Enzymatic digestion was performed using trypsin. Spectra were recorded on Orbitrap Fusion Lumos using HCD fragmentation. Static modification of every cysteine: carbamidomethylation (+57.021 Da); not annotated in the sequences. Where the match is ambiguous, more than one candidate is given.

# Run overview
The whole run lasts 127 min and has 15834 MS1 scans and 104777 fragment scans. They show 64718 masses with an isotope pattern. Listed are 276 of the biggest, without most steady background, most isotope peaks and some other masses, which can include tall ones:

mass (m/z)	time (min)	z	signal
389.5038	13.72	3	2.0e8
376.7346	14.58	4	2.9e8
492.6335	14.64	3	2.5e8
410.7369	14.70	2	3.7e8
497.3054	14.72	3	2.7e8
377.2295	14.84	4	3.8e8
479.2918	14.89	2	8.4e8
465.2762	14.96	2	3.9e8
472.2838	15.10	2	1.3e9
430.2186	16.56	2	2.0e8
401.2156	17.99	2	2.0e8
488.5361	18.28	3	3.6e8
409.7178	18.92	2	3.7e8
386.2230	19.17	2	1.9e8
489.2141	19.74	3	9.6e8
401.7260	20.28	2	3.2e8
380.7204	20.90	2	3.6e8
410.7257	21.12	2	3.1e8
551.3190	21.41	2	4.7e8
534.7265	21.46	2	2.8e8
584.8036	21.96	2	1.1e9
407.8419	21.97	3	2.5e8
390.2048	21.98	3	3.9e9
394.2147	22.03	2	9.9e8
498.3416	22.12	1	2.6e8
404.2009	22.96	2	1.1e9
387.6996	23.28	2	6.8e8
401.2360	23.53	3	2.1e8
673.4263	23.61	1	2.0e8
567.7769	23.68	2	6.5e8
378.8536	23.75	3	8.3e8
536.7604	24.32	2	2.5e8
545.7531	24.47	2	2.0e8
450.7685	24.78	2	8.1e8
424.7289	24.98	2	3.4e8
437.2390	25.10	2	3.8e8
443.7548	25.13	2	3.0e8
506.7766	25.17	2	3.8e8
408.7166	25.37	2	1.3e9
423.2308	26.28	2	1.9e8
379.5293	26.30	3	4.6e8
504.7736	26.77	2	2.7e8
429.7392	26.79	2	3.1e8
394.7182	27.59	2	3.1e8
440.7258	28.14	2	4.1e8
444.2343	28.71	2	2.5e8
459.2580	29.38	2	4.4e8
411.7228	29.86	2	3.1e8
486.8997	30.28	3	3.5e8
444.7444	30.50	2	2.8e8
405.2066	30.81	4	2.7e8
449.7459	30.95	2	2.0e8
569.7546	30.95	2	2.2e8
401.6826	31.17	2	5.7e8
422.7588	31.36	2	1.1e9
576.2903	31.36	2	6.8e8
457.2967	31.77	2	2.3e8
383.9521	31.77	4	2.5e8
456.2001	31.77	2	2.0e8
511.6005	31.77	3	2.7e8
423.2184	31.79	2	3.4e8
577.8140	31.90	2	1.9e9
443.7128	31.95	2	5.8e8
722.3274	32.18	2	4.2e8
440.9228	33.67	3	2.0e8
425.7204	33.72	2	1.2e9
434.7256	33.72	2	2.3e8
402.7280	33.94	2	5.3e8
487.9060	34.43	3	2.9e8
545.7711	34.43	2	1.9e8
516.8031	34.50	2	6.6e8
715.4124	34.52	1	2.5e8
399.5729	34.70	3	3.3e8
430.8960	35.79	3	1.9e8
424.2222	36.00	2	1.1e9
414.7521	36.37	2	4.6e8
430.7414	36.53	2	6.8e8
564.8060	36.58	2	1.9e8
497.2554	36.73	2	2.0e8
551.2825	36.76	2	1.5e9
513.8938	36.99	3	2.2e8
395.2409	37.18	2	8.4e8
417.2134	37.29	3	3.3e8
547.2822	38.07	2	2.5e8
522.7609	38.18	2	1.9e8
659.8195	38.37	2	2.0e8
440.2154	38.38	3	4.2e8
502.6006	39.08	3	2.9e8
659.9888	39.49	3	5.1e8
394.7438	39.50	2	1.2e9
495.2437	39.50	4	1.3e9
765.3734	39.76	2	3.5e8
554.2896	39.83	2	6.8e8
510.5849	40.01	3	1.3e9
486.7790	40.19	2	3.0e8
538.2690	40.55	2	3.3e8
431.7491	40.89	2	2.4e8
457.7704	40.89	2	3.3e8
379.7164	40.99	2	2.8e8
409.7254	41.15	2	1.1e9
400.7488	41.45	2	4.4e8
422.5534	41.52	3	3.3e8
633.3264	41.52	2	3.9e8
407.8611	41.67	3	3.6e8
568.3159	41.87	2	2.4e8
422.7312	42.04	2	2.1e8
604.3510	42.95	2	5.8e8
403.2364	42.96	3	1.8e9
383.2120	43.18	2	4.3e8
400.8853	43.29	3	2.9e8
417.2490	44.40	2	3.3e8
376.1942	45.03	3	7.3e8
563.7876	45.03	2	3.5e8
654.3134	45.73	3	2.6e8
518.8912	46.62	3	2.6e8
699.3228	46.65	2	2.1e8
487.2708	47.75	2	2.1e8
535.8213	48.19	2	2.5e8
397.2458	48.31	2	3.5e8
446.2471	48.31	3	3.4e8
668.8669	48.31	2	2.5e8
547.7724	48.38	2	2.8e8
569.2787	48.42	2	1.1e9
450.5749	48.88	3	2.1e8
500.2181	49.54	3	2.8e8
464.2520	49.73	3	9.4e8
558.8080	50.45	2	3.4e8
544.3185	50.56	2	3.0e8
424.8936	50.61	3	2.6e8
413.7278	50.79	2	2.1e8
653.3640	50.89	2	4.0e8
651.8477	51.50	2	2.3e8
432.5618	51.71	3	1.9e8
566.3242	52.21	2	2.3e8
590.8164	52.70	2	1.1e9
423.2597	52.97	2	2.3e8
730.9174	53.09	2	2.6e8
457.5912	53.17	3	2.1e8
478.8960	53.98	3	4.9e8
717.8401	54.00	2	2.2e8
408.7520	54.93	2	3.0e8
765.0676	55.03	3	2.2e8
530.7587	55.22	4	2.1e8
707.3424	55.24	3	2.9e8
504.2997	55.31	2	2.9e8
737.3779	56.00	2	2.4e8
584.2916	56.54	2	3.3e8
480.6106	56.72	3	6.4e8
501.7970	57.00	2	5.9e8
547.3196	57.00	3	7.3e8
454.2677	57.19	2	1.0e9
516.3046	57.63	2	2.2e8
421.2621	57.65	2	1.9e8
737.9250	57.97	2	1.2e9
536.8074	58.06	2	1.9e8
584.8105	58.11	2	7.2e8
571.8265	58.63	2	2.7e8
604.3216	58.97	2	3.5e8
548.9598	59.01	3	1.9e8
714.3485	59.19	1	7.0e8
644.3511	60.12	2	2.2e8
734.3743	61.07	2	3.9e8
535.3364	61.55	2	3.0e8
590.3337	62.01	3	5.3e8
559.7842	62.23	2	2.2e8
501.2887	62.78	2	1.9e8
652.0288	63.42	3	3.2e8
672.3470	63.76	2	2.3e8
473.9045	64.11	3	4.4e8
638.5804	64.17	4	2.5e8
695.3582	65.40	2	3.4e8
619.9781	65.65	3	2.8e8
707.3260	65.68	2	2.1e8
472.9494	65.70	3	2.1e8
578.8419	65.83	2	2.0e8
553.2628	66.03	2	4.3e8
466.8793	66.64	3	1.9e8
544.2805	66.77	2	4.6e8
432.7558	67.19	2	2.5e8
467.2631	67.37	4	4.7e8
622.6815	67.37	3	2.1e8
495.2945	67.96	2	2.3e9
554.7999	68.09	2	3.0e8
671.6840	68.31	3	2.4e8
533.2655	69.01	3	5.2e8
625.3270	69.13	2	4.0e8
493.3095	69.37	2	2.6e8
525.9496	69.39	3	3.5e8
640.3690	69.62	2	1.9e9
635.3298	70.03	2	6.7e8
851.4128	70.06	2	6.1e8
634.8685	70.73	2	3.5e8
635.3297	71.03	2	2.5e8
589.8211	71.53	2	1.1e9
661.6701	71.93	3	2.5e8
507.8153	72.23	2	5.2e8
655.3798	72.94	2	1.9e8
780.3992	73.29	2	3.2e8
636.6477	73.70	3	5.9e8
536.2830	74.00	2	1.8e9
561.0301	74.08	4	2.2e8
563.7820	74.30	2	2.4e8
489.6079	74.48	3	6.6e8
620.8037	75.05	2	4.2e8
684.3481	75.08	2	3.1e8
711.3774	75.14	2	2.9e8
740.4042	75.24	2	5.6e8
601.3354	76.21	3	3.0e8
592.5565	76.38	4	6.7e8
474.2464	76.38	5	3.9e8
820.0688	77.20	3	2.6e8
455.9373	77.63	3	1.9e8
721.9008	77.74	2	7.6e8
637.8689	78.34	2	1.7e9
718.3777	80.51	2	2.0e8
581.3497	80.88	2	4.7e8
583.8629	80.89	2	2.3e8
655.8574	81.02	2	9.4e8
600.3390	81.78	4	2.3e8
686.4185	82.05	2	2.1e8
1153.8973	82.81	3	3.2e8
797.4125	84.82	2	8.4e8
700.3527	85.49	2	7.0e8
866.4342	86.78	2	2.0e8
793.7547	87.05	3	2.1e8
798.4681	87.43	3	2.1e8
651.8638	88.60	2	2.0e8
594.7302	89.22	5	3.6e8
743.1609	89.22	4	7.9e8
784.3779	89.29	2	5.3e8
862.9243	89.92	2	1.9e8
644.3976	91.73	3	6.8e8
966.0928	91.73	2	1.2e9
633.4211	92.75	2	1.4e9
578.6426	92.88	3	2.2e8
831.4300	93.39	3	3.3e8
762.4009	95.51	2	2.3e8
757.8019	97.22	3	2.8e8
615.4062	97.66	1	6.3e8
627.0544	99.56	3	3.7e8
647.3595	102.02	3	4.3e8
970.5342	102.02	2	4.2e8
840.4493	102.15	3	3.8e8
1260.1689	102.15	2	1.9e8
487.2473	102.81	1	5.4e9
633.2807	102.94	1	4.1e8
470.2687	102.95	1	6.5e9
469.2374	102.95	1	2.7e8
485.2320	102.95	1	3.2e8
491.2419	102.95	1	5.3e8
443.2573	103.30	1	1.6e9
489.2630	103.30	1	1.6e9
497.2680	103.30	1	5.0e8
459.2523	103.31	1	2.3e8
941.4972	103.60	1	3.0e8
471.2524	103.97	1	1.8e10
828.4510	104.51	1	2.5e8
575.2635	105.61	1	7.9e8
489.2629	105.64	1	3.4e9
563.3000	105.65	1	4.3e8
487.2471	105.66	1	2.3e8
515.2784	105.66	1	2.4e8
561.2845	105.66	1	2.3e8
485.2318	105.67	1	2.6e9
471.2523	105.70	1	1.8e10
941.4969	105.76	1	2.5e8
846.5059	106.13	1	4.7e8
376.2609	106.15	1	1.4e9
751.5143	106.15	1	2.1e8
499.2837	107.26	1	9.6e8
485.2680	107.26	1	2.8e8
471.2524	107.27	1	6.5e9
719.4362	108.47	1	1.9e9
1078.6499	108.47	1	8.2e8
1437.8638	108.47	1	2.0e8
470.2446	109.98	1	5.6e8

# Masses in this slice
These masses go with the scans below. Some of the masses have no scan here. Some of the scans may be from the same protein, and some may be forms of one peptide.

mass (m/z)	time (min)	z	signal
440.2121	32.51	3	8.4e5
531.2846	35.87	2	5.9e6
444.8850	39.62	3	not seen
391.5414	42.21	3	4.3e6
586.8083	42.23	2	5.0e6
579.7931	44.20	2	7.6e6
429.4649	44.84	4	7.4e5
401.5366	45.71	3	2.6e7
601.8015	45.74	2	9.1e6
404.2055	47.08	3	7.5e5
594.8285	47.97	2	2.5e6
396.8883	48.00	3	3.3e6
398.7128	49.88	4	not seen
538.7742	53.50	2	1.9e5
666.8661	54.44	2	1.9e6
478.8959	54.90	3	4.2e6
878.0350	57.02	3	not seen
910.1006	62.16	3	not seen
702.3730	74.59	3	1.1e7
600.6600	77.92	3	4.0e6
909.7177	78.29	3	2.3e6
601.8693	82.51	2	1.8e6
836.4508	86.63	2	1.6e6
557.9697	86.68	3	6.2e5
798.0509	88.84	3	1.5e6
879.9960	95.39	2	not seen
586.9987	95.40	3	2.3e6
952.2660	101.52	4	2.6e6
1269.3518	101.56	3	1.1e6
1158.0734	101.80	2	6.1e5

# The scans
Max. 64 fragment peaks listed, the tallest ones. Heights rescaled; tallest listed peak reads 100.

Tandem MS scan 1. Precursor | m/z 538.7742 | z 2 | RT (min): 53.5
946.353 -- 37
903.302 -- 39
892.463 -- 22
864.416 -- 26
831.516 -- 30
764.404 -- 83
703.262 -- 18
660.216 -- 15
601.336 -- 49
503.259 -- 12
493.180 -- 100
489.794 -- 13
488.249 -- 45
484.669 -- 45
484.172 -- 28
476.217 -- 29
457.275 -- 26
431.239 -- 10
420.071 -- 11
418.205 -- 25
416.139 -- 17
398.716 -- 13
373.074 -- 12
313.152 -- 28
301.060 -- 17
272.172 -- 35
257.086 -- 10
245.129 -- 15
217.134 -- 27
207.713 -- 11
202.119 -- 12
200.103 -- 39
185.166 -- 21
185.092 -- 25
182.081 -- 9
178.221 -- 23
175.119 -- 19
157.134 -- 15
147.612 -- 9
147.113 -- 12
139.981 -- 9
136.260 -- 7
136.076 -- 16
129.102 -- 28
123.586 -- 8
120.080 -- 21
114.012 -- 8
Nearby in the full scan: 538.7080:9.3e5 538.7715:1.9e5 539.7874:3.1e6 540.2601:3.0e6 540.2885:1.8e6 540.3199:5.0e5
Ion assignments:
175.119 y1 +R
272.172 y2 +P
488.249 y4 +SE
601.336 y5 +L
764.404 y6 +Y
892.463 y7 +Q
185.092 b2 +[Acetyl]-AA
313.152 b3 +Q
476.217 b4 +Y
136.076 immonium Y
First choice: [Acetyl]-AAQYLSEPR
ID confidence: 99%

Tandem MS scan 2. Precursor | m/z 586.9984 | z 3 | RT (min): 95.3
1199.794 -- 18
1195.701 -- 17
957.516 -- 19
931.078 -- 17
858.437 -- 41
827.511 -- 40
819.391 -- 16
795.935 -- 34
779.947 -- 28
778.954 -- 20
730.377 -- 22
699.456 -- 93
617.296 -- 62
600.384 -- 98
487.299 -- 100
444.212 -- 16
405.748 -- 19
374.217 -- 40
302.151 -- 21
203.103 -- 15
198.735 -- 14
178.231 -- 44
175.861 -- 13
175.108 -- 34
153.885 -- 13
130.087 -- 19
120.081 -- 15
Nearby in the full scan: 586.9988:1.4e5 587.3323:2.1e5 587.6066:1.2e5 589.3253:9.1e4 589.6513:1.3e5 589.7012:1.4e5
Ion assignments:
374.217 y3 +QAR
487.299 y4 +I
600.384 y5 +I
699.456 y6 +V
827.511 y7 +Q
778.954 y14++
203.103 b2 +TT
819.391 b8
405.748 y7-NH3++
175.108 a2
302.151 PGF internal
444.212 SDIQ internal
617.296 PGFLSD internal
120.081 immonium F
First choice: TTPGFLSDIQVIIQAR
ID confidence: 90%

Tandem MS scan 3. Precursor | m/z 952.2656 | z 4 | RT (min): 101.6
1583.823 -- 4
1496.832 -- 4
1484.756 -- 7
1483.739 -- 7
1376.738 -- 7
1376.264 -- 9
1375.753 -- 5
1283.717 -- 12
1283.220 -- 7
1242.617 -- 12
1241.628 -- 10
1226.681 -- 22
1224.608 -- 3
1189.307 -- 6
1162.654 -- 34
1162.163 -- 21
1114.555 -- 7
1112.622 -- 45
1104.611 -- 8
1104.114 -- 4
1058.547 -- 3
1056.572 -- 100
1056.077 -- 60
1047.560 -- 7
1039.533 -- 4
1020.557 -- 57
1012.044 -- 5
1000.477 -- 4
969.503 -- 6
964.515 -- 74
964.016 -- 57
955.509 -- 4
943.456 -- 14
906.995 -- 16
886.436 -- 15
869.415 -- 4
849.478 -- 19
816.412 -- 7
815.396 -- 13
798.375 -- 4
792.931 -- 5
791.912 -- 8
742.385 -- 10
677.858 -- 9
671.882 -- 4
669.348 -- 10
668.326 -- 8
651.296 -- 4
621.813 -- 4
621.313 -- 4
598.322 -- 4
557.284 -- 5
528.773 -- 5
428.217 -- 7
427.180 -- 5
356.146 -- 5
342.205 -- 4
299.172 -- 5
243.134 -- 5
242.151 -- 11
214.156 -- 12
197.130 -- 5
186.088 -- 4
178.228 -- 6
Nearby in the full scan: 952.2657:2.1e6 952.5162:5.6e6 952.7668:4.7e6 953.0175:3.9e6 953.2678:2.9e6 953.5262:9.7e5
Ion assignments:
671.882 y12++
849.478 y15++ +NQL
906.995 y16++ +D
964.016 y17++ +N
1020.557 y18++ +L
1056.077 y19++ +A
1112.622 y20++ +L
1162.163 y21++ +V
1226.681 y22++ +E
1283.220 y23++ +L
1375.753 y25++ +GQ
242.151 b2 +QL
668.326 b6
815.396 b7 +F
886.436 b8 +A
943.456 b9 +G
1241.628 b12 +LGQ
1483.739 b14 +LE
955.509 y17-NH3++
1012.044 y18-NH3++
1047.560 y19-NH3++
1104.114 y20-NH3++
651.296 b6-NH3
798.375 b7-NH3
869.415 b8-NH3
1224.608 b12-NH3
214.156 a2
186.088 GQ internal
243.134 LE internal
299.172 LGQ internal
342.205 LEV internal
356.146 PEE internal
428.217 GQLE internal
964.515 y17++ isotope
1056.572 y19++ isotope
1104.611 y20-NH3++ isotope
1162.654 y21++ isotope
1283.717 y23++ isotope
1376.264 y25++ isotope
First choice: QLPEEAFAGLGQLEVLALNDNQLQELRPGGFLGLR
ID confidence: 90%

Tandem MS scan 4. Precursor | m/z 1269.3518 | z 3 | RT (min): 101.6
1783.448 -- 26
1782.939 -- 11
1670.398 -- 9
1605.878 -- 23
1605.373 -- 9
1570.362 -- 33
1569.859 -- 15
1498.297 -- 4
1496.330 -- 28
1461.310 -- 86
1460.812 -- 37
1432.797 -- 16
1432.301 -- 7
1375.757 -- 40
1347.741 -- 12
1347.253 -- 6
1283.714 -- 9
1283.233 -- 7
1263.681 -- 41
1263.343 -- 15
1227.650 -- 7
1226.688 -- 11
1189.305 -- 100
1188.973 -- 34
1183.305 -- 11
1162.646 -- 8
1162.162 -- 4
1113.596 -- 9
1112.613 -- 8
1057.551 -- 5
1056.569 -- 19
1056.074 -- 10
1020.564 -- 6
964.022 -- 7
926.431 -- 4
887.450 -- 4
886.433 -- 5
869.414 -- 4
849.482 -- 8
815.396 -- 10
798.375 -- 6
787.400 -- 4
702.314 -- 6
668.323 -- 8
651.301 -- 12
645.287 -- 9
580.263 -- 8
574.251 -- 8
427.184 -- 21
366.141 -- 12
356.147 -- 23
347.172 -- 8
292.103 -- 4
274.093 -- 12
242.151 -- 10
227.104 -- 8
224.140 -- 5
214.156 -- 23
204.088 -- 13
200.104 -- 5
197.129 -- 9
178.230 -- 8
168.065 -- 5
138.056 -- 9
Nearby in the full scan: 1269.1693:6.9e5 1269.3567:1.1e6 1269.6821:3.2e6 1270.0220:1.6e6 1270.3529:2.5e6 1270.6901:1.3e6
The same neutral mass as scan 3, at another charge and at about the same time. Shared peaks include scan 3's y17++, y18++, y19++, y20++, y21++, y22++, y23++ and y25++.
Ion assignments:
849.482 y15++
964.022 y17++ +ND
1020.564 y18++ +L
1056.074 y19++ +A
1112.613 y20++ +L
1162.162 y21++ +V
1226.688 y22++ +E
1283.233 y23++ +L
1347.253 y24++ +Q
1375.757 y25++ +G
1432.301 y26++ +L
1460.812 y27++ +G
1496.330 y28++ +A
1569.859 y29++ +F
1605.373 y30++ +A
1782.939 y33++ +PEE
1188.973 y33+++
242.151 b2 +QL
668.323 b6
815.396 b7 +F
886.433 b8 +A
224.140 b2-H2O
580.263 b5-NH3
651.301 b6-NH3
798.375 b7-NH3
869.414 b8-NH3
926.431 b9-NH3
214.156 a2
787.400 a7
1263.343 precursor-H2O+++
1263.681 precursor-NH3+++
347.172 AFAG internal
356.147 PEE internal
427.184 PEEA internal
574.251 PEEAF internal
645.287 PEEAFA internal
1056.569 y19++ isotope
1189.305 y33+++ isotope
1432.797 y26++ isotope
1461.310 y27++ isotope
1570.362 y29++ isotope
1605.878 y30++ isotope
1783.448 y33++ isotope
First choice: QLPEEAFAGLGQLEVLALNDNQLQELRPGGFLGLR
ID confidence: 90%

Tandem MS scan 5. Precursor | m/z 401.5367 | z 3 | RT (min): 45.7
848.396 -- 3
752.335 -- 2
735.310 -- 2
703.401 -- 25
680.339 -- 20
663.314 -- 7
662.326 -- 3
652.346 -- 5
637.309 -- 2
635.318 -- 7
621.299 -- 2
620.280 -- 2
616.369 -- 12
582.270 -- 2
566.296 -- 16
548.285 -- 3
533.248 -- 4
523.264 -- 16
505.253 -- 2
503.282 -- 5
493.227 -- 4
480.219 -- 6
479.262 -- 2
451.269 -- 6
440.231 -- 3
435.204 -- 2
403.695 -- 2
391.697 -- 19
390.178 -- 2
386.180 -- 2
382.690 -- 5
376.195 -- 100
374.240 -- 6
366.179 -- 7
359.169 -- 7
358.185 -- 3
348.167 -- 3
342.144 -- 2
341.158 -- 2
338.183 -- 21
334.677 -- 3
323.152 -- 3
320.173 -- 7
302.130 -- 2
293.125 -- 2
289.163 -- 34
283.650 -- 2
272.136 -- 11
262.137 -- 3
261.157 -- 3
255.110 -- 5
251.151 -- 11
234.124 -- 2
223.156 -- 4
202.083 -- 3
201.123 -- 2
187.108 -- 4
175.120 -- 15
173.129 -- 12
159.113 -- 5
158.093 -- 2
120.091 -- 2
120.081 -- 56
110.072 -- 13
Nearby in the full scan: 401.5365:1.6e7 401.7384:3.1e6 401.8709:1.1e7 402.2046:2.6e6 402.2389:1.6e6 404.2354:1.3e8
Ion assignments:
175.120 y1 +R
289.163 y2 +N
376.195 y3 +S
523.264 y4 +F
262.137 y4++
637.309 y5 +N
752.335 y6 +D
201.123 b2 +SL
338.183 b3 +H
451.269 b4 +L
566.296 b5 +D
283.650 b5++
680.339 b6 +N
158.093 y1-NH3
272.136 y2-NH3
358.185 y3-H2O
359.169 y3-NH3
505.253 y4-H2O
620.280 y5-NH3
735.310 y6-NH3
848.396 y7-NH3
493.227 y8-NH3++
320.173 b3-H2O
548.285 b5-H2O
662.326 b6-H2O
663.314 b6-NH3
173.129 a2
652.346 a6
202.083 SN internal
223.156 LH-CO internal
251.151 LH internal
366.179 HLD internal
479.262 LHLD internal
480.219 HLDN internal
110.072 immonium H
120.081 immonium F
First choice: SLHLDNFSNR
ID confidence: 99%

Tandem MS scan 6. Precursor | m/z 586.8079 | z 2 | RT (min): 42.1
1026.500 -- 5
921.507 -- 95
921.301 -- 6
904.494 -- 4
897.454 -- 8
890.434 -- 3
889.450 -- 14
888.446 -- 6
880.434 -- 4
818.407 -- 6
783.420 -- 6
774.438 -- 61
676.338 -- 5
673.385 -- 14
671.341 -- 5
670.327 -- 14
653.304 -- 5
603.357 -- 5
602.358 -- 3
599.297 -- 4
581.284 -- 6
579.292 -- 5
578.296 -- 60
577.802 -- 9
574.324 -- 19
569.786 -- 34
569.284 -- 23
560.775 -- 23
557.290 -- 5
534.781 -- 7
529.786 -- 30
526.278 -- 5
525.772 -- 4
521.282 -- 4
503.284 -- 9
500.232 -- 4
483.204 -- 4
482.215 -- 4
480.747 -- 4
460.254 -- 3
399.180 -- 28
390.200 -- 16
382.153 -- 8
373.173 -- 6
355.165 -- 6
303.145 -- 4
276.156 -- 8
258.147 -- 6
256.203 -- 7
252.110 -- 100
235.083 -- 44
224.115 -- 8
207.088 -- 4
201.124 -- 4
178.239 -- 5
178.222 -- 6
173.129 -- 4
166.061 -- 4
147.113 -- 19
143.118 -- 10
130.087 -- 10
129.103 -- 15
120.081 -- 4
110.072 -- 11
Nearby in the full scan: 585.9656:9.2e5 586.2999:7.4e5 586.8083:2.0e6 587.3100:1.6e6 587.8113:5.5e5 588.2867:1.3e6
Ion assignments:
147.113 y1 +K
276.156 y2 +E
390.200 y3 +N
503.284 y4 +L
574.324 y5 +A
673.385 y6 +V
774.438 y7 +T
921.507 y8 +F
529.786 y9++ +H
252.110 b2 +NH
399.180 b3 +F
500.232 b4 +T
599.297 b5 +V
670.327 b6 +A
783.420 b7 +L
897.454 b8 +N
1026.500 b9 +E
129.103 y1-H2O
130.087 y1-NH3
258.147 y2-H2O
373.173 y3-NH3
557.290 y5-NH3
235.083 b2-NH3
382.153 b3-NH3
482.215 b4-H2O
483.204 b4-NH3
581.284 b5-H2O
653.304 b6-NH3
880.434 b8-NH3
224.115 a2
577.802 precursor-H2O++
578.296 precursor-NH3++
173.129 TV-CO internal
201.124 TV internal
110.072 immonium H
120.081 immonium F
First choice: NHFTVALNEK
ID confidence: 99%

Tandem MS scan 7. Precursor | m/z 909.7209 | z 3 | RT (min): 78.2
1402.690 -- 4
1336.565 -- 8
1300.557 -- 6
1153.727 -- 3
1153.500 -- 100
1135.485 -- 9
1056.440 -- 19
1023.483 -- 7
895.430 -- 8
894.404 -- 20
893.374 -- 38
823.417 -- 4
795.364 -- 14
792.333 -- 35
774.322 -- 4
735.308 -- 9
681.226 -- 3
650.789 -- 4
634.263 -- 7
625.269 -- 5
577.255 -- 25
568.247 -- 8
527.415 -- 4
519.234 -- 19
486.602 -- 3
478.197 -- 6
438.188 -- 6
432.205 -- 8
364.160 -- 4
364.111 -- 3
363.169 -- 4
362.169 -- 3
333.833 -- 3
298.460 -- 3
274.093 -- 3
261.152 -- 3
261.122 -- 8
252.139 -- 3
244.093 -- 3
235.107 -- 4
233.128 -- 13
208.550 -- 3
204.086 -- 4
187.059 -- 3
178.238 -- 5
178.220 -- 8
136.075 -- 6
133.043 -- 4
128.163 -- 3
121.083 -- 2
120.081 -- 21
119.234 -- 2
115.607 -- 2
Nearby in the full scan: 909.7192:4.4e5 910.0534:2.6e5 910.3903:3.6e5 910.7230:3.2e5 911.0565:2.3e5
Ion assignments:
432.205 y3 +PCR
519.234 y4 +S
634.263 y5 +D
735.308 y6 +T
792.333 y7 +G
893.374 y8 +T
1056.440 y9 +Y
1153.500 y10 +P
577.255 y10++
1300.557 y11 +F
650.789 y11++
235.107 b2 +YA
363.169 b3 +Q
478.197 b4 +D
625.269 b5 +F
795.364 b7 +GL
1023.483 b9 +VE
774.322 y7-H2O
438.188 y8-H2O++
568.247 y10-H2O++
1135.485 b10-NH3
233.128 PY-CO internal
244.093 QD internal
261.122 PY internal
120.081 immonium F
133.043 immonium C(cam)
136.075 immonium Y
First choice: YAQDFGLVEEDCFPYTGTDSPCR
ID confidence: 99%

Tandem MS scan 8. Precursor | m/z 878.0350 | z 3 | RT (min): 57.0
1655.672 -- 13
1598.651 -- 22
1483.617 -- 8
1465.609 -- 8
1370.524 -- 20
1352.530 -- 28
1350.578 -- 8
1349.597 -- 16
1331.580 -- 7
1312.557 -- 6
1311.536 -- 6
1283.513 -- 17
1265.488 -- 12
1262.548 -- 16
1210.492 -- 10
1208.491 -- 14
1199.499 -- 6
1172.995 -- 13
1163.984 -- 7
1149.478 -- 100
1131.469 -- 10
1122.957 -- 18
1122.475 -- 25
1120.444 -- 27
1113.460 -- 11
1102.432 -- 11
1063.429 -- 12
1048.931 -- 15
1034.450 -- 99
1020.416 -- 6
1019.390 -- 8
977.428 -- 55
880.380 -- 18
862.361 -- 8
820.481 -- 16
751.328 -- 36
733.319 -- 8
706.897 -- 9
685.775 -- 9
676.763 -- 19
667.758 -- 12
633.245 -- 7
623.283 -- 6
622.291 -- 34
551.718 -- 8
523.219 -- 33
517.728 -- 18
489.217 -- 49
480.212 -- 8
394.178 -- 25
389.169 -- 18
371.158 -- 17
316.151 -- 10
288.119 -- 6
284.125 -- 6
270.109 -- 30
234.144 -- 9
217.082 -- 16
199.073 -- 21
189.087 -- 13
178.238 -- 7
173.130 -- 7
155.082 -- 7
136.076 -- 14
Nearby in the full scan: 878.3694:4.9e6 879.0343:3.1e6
Ion assignments:
234.144 y2 +SK
394.178 y3 +C
523.219 y4 +E
622.291 y5 +V
751.328 y6 +E
880.380 y7 +E
977.428 y8 +P
489.217 y8++
1034.450 y9 +G
517.728 y9++
1149.478 y10 +D
1262.548 y11 +L
1349.597 y12 +S
1020.416 y17++
1048.931 y18++ +G
1122.475 y19++ +F
1172.995 y20++ +T
1208.491 y21++ +A
217.082 b2 +DT
288.119 b3 +A
389.169 b4 +T
1019.390 b9
1120.444 b10 +T
1283.513 b11 +Y
1370.524 b12 +S
685.775 b12++
1483.617 b13 +L
1598.651 b14 +D
1655.672 b15 +G
733.319 y6-H2O
862.361 y7-H2O
480.212 y8-H2O++
1131.469 y10-H2O
1331.580 y12-H2O
1113.460 y19-H2O++
1163.984 y20-H2O++
1199.499 y21-H2O++
199.073 b2-H2O
270.109 b3-H2O
371.158 b4-H2O
1102.432 b10-H2O
551.718 b10-H2O++
1265.488 b11-H2O
633.245 b11-H2O++
1352.530 b12-H2O
676.763 b12-H2O++
1465.609 b13-H2O
189.087 a2
155.082 GP internal
284.125 GPE internal
316.151 SLD internal
136.076 immonium Y
First choice: DTATFGCHETYSLDGPEEVECSK
ID confidence: 99%

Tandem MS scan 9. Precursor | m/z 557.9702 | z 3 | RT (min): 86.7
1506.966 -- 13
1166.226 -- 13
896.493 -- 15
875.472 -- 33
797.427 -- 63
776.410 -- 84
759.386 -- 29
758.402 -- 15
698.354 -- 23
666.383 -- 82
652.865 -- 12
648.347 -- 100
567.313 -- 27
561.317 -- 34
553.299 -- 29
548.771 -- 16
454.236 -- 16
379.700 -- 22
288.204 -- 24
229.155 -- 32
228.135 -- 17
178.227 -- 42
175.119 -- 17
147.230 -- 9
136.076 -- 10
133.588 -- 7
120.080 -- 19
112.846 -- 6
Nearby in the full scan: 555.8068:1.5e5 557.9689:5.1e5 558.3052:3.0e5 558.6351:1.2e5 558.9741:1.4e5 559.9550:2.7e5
Ion assignments:
175.119 y1 +R
288.204 y2 +L
561.317 y4 +SW
648.347 y5 +S
776.410 y6 +Q
875.472 y7 +V
553.299 b5
666.383 b6 +L
797.427 b7 +M
896.493 b8 +V
758.402 y6-H2O
759.386 y6-NH3
379.700 y6-H2O++
228.135 VQ internal
567.313 PEVQL internal
698.354 PEVQLM internal
First choice: VPEVQLMVQSSWLR
ID confidence: 99%

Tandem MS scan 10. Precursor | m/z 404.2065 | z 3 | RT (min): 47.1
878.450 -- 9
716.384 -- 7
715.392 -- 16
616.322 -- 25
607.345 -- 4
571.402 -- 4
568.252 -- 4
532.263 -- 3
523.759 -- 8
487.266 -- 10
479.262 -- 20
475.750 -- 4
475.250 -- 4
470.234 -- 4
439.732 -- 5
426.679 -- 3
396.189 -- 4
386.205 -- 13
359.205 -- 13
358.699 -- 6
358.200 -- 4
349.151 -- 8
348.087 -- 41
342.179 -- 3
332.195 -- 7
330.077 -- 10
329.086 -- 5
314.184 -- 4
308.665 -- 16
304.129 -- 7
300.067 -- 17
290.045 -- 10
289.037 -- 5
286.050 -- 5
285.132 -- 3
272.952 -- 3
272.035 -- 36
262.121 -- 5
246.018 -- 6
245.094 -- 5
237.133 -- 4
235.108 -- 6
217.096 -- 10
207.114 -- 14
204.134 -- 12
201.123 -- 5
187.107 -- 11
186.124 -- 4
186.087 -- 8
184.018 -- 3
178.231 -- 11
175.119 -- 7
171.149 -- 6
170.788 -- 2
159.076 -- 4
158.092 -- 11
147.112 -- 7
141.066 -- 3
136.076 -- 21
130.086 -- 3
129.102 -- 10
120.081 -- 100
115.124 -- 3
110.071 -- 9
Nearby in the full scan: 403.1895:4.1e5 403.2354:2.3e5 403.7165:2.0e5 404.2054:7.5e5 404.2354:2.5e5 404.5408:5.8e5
Ion assignments:
147.112 y1 +K
204.134 y2 +G
332.195 y3 +Q
479.262 y4 +F
616.322 y5 +H
308.665 y5++
715.392 y6 +V
358.200 y6++
878.450 y7 +Y
439.732 y7++
475.250 y8++ +A
532.263 y9++ +N
262.121 b2 +FN
129.102 y1-H2O
130.086 y1-NH3
186.124 y2-H2O
187.107 y2-NH3
314.184 y3-H2O
523.759 y9-NH3++
245.094 b2-NH3
158.092 NA-CO internal
186.087 NA internal
207.114 AY-CO internal
235.108 AY internal
237.133 VH internal
349.151 NAY internal
110.071 immonium H
120.081 immonium F
136.076 immonium Y
475.750 y8++ isotope
First choice: FNAYVHFQGK
ID confidence: 99%

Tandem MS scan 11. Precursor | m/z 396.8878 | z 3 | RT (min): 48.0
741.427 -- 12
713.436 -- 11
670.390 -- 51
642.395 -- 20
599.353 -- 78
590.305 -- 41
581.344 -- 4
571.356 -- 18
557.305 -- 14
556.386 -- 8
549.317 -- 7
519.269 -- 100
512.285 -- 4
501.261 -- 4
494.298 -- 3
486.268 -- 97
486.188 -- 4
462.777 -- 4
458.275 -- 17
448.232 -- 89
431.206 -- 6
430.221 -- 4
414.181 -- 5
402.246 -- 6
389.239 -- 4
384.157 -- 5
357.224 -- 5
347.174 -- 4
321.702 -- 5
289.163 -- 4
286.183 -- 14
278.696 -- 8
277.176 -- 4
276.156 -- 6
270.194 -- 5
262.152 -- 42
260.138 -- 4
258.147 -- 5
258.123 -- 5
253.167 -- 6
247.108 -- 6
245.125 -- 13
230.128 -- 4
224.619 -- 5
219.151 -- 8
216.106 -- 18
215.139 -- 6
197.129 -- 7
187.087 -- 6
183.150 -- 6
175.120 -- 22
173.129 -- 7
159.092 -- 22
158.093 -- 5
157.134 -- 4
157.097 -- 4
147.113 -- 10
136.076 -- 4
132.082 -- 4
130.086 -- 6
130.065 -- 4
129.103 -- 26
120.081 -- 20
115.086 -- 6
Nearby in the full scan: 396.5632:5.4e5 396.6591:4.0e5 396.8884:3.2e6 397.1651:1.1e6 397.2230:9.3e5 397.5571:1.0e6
Ion assignments:
175.120 y1 +R
262.152 y2 +S
448.232 y3 +W
224.619 y3++
519.269 y4 +A
260.138 y4++
590.305 y5 +A
270.194 b2 +LR
357.224 b3 +S
486.268 b4 +E
599.353 b5 +L
670.390 b6 +A
741.427 b7 +A
158.093 y1-NH3
245.125 y2-NH3
430.221 y3-H2O
431.206 y3-NH3
216.106 y3-NH3++
501.261 y4-H2O
253.167 b2-NH3
581.344 b5-H2O
458.275 a4
571.356 a5
642.395 a6
713.436 a7
230.128 AW-CO internal
258.123 AW internal
159.092 immonium W
First choice: LRSELAAWSR
ID confidence: 99%

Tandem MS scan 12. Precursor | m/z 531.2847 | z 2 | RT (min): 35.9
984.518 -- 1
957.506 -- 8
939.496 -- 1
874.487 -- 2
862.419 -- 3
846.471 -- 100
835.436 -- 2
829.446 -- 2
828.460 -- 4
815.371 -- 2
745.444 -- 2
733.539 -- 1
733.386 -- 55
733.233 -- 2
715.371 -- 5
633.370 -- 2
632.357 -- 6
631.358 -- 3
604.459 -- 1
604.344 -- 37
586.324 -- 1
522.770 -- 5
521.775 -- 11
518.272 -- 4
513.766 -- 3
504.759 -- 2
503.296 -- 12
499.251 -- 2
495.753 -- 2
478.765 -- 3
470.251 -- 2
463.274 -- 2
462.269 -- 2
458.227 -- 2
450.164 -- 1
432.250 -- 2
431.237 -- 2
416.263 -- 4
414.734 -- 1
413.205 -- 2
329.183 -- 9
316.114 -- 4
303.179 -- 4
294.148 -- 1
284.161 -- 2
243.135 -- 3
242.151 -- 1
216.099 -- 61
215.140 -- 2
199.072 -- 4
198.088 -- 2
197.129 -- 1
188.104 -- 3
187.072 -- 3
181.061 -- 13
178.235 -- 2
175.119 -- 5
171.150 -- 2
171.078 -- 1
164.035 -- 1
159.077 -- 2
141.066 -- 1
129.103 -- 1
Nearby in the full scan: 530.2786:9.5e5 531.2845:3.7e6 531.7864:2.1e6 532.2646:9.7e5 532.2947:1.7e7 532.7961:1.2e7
Ion assignments:
175.119 y1 +R
303.179 y2 +Q
416.263 y3 +L
503.296 y4 +S
604.344 y5 +T
733.386 y6 +E
846.471 y7 +L
216.099 b2 +SQ
329.183 b3 +L
458.227 b4 +E
715.371 y6-H2O
828.460 y7-H2O
829.446 y7-NH3
414.734 y7-H2O++
957.506 y8-NH3
478.765 y8-H2O++
198.088 b2-H2O
199.072 b2-NH3
188.104 a2
522.770 precursor-NH3++
215.140 LE-CO internal
242.151 QL internal
243.135 LE internal
First choice: SQLETSLQR
ID confidence: 99%
Likely also present: GEEILSGAQR, charge 2, m/z 530.28; its peaks: b2 187.072, b3 316.114, y4 431.237, y5 518.272, y6 631.358

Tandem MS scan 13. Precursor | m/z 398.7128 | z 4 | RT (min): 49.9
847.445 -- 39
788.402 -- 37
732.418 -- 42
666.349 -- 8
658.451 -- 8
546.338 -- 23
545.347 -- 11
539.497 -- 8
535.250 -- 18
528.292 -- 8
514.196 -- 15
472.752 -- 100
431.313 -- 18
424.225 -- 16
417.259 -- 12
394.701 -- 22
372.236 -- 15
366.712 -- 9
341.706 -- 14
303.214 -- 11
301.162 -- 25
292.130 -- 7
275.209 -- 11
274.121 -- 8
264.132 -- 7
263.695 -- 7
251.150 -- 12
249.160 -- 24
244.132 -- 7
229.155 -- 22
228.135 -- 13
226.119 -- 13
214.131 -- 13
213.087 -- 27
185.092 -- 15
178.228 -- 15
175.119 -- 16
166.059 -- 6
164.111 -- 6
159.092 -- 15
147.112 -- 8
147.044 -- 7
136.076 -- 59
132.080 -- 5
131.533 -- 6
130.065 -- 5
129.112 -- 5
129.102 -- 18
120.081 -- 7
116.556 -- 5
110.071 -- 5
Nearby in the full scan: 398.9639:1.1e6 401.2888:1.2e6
Ion assignments:
175.119 y1 +R
303.214 y2 +K
431.313 y3 +K
546.338 y4 +D
732.418 y5 +W
366.712 y5++
847.445 y6 +D
424.225 y6++
472.752 y7++ +P
244.132 b3 +GSV
535.250 b5 +QY
666.349 y10-NH3++
226.119 b3-H2O
185.092 PD-CO internal
213.087 PD internal
228.135 VQ internal
292.130 QY internal
514.196 PDWD internal
129.112 immonium R
136.076 immonium Y
159.092 immonium W
First choice: GSVQYLPDWDKKR
ID confidence: 99%

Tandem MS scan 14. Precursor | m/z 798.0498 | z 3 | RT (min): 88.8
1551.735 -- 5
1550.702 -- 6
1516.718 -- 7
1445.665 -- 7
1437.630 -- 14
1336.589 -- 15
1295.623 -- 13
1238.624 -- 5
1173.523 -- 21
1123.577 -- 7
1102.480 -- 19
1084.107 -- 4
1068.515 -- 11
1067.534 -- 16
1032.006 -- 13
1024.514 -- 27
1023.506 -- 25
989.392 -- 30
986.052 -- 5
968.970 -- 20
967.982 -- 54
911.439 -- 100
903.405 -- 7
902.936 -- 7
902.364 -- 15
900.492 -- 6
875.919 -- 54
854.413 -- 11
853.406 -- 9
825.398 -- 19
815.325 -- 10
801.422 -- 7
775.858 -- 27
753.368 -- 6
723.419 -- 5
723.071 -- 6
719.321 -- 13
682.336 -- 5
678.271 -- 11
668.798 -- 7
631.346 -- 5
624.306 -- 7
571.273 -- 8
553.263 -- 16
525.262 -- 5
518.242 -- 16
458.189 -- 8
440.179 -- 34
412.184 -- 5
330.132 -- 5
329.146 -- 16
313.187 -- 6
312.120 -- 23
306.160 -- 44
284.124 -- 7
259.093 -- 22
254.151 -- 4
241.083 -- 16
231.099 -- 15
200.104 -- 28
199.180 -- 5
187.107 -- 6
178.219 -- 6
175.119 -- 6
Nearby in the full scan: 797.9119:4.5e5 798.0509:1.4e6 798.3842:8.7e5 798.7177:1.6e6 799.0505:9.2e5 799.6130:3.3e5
Ion assignments:
175.119 y1 +R
306.160 y2 +M
518.242 y4 +PD
678.271 y5 +C
815.325 y6 +H
902.364 y7 +S
989.392 y8 +S
1102.480 y9 +L
1173.523 y10 +A
1336.589 y11 +Y
668.798 y11++
1437.630 y12 +T
719.321 y12++
1550.702 y13 +L
775.858 y13++
825.398 y14++ +V
875.919 y15++ +T
911.439 y16++ +A
967.982 y17++ +L
1032.006 y18++ +Q
1067.534 y19++ +A
259.093 b2 +EE
330.132 b3 +A
458.189 b4 +Q
571.273 b5 +L
902.936 y16-NH3++
1023.506 y18-NH3++
241.083 b2-H2O
312.120 b3-H2O
440.179 b4-H2O
553.263 b5-H2O
624.306 b6-H2O
231.099 a2
200.104 AQ internal
313.187 AQL internal
329.146 EAQ internal
First choice: EEAQLATVLTYALSSHCPDMR
ID confidence: 99%

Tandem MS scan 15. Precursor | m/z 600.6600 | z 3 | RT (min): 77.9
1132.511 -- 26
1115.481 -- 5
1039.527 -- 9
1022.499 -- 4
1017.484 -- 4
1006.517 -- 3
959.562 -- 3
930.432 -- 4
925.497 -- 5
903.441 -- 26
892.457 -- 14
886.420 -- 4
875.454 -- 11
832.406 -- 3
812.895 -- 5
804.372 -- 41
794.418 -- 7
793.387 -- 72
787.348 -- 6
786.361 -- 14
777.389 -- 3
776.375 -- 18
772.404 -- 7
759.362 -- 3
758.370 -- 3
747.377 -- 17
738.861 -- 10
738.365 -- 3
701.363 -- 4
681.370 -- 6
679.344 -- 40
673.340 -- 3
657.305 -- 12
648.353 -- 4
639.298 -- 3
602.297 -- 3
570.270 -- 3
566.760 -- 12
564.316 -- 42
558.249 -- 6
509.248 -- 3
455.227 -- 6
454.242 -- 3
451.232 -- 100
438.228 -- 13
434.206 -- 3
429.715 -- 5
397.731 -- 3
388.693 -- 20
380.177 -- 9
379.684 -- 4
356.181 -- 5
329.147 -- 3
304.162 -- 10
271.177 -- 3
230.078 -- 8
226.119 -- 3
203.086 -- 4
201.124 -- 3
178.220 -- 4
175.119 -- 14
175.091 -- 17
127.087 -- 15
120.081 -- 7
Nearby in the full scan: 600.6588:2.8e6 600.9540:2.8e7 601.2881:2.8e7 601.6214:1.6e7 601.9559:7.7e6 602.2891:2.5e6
Ion assignments:
175.119 y1 +R
648.353 y5
1006.517 y8 +MVQ
454.242 b4
681.370 b6 +VQ
397.731 b7++ +L
925.497 b8 +M
271.177 y2-NH3
First choice: RAPEVQLMVQSSWLR
ID confidence: 90%

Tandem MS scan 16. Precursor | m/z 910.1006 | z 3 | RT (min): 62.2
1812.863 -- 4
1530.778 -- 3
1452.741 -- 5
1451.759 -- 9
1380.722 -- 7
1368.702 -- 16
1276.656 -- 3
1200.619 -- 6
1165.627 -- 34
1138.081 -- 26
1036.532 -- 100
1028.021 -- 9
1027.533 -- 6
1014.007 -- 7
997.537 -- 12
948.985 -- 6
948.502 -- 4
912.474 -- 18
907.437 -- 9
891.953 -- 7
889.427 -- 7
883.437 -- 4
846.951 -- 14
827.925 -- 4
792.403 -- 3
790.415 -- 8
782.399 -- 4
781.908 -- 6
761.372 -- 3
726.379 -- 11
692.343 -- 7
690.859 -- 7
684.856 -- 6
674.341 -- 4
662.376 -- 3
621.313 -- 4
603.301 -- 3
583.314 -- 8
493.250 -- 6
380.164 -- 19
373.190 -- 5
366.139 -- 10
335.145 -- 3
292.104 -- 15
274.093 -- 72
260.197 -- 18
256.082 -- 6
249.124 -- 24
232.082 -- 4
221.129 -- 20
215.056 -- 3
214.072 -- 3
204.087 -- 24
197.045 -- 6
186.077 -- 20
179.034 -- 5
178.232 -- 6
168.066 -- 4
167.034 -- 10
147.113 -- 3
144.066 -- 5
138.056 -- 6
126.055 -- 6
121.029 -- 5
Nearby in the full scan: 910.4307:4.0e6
Ion assignments:
147.113 y1 +K
260.197 y2 +I
662.376 y6
997.537 y9 +PTH
1165.627 y11 +PA
583.314 y11++
1380.722 y13 +SQ
690.859 y13++
1451.759 y14 +A
726.379 y14++
790.415 y15++ +Q
846.951 y16++ +L
912.474 y17++ +M
249.124 b2 +TF
380.164 b3 +M
493.250 b4 +L
621.313 b5 +Q
692.343 b6 +A
907.437 b8 +SQ
1812.863 b17
782.399 y7-NH3
1276.656 y12-NH3
603.301 b5-H2O
674.341 b6-H2O
761.372 b7-H2O
889.427 b8-H2O
221.129 a2
138.056 HexNAc fragment oxonium
144.066 HexNAc fragment oxonium
168.066 HexNAc-2H2O oxonium
186.077 HexNAc-H2O oxonium
204.087 HexNAc oxonium
274.093 NeuAc-H2O oxonium
292.104 NeuAc oxonium
366.139 HexHexNAc oxonium
1036.532 Y0++
1138.081 Y1++
373.190 MLQ internal
First choice: TFMLQASQPAPTHSSLDIK, carrying O-linked sugar of composition HexNAc1Hex1NeuAc1 (+656.228 Da) at an undetermined site
ID confidence: 90%

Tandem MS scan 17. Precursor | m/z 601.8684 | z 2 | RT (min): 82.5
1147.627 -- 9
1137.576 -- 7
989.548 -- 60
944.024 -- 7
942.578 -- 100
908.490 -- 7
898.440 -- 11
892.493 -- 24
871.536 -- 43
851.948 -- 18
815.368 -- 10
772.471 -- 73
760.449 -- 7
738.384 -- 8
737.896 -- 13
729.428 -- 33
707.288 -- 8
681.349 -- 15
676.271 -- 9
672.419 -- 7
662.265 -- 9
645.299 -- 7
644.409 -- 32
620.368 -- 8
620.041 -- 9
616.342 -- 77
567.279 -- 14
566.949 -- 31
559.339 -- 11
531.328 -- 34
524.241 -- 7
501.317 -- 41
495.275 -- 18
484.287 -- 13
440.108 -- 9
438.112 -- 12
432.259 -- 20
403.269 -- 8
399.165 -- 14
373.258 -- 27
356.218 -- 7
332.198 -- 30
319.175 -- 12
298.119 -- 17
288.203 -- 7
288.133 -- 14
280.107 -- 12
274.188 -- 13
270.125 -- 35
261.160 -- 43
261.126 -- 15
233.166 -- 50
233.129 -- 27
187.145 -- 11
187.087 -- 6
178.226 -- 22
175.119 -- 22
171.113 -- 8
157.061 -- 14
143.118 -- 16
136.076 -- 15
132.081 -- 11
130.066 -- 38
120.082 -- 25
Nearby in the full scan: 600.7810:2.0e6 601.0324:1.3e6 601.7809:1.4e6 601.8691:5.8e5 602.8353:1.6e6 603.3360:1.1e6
Ion assignments:
175.119 y1 +R
319.175 y3 +SG
432.259 y4 +I
531.328 y5 +V
644.409 y6 +L
772.471 y7 +Q
871.536 y8 +V
942.578 y9 +A
261.160 b2 +FL
332.198 b3 +A
672.419 b6 +VQL
233.166 a2
120.082 immonium F
First choice: FLAVQLVISGR
ID confidence: 99%

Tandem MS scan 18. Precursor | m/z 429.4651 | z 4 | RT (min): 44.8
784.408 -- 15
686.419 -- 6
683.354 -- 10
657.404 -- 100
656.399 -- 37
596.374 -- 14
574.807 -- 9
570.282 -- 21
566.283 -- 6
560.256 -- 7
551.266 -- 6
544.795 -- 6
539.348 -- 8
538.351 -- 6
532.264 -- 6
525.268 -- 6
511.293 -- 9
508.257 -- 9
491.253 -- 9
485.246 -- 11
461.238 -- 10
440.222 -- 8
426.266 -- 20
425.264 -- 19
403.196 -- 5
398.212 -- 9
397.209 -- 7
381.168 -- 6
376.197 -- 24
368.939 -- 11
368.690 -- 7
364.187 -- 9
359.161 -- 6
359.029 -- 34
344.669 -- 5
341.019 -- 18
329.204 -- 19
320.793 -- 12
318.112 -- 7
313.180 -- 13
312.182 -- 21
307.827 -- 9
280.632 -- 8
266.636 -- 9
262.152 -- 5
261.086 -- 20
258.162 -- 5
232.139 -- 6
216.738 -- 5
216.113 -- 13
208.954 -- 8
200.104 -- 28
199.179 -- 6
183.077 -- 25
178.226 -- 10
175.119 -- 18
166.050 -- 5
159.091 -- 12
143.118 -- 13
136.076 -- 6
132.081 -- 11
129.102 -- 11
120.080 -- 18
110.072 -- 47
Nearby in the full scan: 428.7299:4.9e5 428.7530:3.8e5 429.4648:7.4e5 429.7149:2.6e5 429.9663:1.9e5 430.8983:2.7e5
Ion assignments:
175.119 y1 +R
262.152 y2 +S
376.197 y3 +N
570.282 y5 +GH
683.354 y6 +L
784.408 y7 +T
461.238 y8++ +H
307.827 y8+++
525.268 y10++ +GA
574.807 y11++ +V
491.253 y13+++ +HW
368.690 y13++++
381.168 b3 +GWH
359.161 y3-NH3
566.283 y11-NH3++
216.113 a2
110.072 immonium H
159.091 immonium W
368.939 y13++++ isotope
First choice: GWHWVGAHTLGHNSR
ID confidence: 99%

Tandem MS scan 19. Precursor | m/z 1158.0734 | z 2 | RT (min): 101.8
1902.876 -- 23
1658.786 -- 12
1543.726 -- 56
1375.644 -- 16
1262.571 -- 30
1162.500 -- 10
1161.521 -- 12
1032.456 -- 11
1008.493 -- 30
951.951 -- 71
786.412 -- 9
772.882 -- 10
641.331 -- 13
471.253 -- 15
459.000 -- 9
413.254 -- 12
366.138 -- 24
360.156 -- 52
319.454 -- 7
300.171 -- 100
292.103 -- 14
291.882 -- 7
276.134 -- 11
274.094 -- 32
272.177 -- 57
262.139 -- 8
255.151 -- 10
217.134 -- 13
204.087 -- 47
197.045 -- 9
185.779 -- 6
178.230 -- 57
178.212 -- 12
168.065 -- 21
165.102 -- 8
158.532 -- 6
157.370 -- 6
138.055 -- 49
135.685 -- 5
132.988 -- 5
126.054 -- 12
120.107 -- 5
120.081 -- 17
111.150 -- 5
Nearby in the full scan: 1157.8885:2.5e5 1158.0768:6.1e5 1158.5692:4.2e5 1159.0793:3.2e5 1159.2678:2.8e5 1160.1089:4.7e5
Ion assignments:
262.139 y2 +DK
786.412 y6
1032.456 y8 +MD
1161.521 y9 +E
1262.571 y10 +T
1375.644 y11 +L
1543.726 y13 +PA
1658.786 y14 +D
1902.876 y16 +PF
951.951 y16++
1008.493 y17++ +I
300.171 b2 +WL
413.254 b3 +I
272.177 a2
360.156 PFD internal
641.331 PFDPAL internal
120.081 immonium F
First choice: WLIPFDPALTEMDTFYLDK
ID confidence: 99%

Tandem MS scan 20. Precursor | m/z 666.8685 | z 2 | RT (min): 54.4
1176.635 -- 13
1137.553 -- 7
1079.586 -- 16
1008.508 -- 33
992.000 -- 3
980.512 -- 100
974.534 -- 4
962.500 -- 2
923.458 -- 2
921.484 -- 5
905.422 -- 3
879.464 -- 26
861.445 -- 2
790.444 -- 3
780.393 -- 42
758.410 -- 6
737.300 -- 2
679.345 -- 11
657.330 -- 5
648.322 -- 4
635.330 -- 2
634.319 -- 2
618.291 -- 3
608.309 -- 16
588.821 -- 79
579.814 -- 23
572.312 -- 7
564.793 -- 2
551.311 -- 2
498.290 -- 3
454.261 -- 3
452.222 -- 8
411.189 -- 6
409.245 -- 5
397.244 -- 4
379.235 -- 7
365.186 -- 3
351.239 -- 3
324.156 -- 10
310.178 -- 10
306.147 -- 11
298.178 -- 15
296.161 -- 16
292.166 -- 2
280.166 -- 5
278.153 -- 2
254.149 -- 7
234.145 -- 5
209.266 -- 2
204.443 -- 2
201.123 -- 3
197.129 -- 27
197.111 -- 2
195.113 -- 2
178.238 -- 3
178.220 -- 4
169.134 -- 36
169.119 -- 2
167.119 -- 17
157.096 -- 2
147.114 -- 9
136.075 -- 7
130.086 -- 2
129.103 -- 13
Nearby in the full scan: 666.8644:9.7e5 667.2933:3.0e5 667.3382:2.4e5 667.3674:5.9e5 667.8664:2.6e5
Ion assignments:
147.114 y1 +K
234.145 y2 +S
365.186 y3 +M
452.222 y4 +S
608.309 y6 +GV
679.345 y7 +A
780.393 y8 +T
879.464 y9 +V
980.512 y10 +T
1079.586 y11 +V
1176.635 y12 +P
588.821 y12++
157.096 b2 +GV
254.149 b3 +P
454.261 b5 +VT
130.086 y1-NH3
861.445 y9-H2O
962.500 y10-H2O
579.814 y12-H2O++
129.103 a2
169.134 VP-CO internal
197.129 VP internal
201.123 VT internal
280.166 PVT-H2O internal
298.178 PVT internal
397.244 VPVT internal
498.290 PVTVT internal
First choice: GVPVTVTAGVSMSK
ID confidence: 99%

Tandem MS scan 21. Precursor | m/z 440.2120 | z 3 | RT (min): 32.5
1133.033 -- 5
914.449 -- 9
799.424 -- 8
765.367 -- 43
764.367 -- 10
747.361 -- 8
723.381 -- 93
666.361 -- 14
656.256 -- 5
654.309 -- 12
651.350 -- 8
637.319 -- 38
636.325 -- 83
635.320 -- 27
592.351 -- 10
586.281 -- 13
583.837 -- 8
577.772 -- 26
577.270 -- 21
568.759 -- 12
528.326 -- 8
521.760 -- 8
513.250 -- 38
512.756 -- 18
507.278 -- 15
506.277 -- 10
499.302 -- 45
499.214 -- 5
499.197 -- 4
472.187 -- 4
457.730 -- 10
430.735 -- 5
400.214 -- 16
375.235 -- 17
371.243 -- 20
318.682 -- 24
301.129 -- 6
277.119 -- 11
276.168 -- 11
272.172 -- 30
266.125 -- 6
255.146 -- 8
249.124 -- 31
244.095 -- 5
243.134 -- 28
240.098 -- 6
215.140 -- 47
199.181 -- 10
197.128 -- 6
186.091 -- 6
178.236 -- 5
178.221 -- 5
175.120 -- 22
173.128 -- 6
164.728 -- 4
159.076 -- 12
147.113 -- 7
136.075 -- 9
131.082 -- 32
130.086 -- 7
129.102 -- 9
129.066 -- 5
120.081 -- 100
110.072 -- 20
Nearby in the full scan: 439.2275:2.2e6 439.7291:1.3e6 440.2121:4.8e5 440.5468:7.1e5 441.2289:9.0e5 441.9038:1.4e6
Ion assignments:
175.120 y1 +R
272.172 y2 +P
371.243 y3 +V
499.302 y4 +Q
318.682 y5++ +H
799.424 y6 +Y
400.214 y6++
914.449 y7 +D
457.730 y7++
521.760 y8++ +Q
586.281 y9++ +E
277.119 b2 +FE
255.146 y2-NH3
512.756 y8-H2O++
513.250 y8-NH3++
577.270 y9-H2O++
577.772 y9-NH3++
249.124 a2
197.128 VP internal
244.095 QD internal
266.125 HQ internal
301.129 YH internal
110.072 immonium H
120.081 immonium F
136.075 immonium Y
First choice: FEQDYHQVPR
ID confidence: 99%

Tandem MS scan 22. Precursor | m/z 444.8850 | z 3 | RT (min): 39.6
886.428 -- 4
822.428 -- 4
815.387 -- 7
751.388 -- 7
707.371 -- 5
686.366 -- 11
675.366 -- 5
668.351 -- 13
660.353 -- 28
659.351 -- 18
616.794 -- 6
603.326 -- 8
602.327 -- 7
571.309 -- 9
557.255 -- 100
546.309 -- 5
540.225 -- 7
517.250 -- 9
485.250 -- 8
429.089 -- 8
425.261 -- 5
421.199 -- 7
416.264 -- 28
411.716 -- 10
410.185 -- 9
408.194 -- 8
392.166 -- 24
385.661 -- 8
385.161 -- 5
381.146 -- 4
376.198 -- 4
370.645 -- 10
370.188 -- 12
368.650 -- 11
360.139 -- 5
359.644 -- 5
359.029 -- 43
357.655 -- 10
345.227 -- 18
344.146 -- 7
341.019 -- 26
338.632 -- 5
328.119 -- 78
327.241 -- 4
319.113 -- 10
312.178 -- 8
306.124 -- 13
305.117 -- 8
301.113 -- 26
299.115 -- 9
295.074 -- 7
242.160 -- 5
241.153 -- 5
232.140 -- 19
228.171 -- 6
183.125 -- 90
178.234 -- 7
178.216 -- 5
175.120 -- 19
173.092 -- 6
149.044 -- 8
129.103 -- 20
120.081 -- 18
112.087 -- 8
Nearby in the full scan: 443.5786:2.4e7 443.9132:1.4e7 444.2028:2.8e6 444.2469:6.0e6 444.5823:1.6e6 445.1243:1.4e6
Ion assignments:
175.120 y1 +R
312.178 y2 +H
425.261 y3 +I
668.351 y5 +EN
815.387 y6 +M[Oxidation]
408.194 y6++
886.428 y7 +A
517.250 y8++ +F
751.388 y6-CH4SO
376.198 y6-CH4SO++
822.428 y7-CH4SO
485.250 y8-CH4SO++
173.092 a2
112.087 immonium R-NH3
120.081 immonium F
First choice: EAVFAM[Oxidation]ENIHR
ID confidence: 90%
Likely also present: VKVDEVGGEALGR, charge 3, m/z 443.58; its peaks: b2 228.171, y2 232.140, b3 327.241, y3 345.227, y4 416.264, b5 571.309, y6 602.327, y7 659.351

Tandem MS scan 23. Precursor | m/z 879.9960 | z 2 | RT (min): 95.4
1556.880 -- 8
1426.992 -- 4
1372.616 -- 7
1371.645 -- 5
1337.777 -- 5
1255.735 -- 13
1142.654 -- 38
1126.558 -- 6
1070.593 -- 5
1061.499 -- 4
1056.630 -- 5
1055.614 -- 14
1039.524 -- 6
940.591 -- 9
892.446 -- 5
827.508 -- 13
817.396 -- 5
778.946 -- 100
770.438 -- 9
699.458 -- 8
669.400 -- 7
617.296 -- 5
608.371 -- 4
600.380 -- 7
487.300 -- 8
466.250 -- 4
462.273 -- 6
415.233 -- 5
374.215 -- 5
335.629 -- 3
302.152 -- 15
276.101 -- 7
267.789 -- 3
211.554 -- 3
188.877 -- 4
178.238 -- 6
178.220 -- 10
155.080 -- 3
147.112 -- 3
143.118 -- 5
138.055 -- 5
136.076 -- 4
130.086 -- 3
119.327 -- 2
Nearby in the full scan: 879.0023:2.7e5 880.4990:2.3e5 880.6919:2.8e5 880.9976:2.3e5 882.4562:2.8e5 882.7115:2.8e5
The same neutral mass as scan 2, in a different charge state and at about the same time. The peaks in common include that scan's y3, y4, y5, y6, y7 and y14++.
Ion assignments:
374.215 y3 +QAR
487.300 y4 +I
600.380 y5 +I
699.458 y6 +V
827.508 y7 +Q
940.591 y8 +I
1055.614 y9 +D
1142.654 y10 +S
1255.735 y11 +L
1556.880 y14 +PGF
778.946 y14++
770.438 y14-NH3++
155.080 PG internal
302.152 PGF internal
415.233 PGFL internal
617.296 PGFLSD internal
First choice: TTPGFLSDIQVIIQAR
ID confidence: 99%

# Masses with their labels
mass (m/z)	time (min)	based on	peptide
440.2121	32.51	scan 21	FEQDYHQVPR
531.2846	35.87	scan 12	SQLETSLQR
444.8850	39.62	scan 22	EAVFAM[Oxidation]ENIHR
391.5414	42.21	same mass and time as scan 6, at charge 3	NHFTVALNEK
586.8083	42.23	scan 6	NHFTVALNEK
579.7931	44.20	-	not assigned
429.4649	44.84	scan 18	GWHWVGAHTLGHNSR
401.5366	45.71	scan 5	SLHLDNFSNR
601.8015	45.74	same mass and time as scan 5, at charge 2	SLHLDNFSNR
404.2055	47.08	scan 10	FNAYVHFQGK
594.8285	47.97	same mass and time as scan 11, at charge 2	LRSELAAWSR
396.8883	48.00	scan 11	LRSELAAWSR
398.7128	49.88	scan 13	GSVQYLPDWDKKR
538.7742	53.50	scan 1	[Acetyl]-AAQYLSEPR
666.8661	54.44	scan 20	GVPVTVTAGVSMSK
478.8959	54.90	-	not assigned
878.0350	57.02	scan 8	DTATFGCHETYSLDGPEEVECSK
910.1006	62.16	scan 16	TFMLQASQPAPTHSSLDIK + O-linked sugar of composition HexNAc1Hex1NeuAc1 (+656.228 Da) (site open)
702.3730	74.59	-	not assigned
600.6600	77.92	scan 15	RAPEVQLMVQSSWLR
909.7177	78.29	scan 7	YAQDFGLVEEDCFPYTGTDSPCR
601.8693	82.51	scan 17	FLAVQLVISGR
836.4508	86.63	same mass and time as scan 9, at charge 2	VPEVQLMVQSSWLR
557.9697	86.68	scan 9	VPEVQLMVQSSWLR
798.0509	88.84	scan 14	EEAQLATVLTYALSSHCPDMR
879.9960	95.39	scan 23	TTPGFLSDIQVIIQAR
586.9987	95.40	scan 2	TTPGFLSDIQVIIQAR
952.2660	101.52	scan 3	QLPEEAFAGLGQLEVLALNDNQLQELRPGGFLGLR
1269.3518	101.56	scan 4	QLPEEAFAGLGQLEVLALNDNQLQELRPGGFLGLR
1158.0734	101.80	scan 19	WLIPFDPALTEMDTFYLDK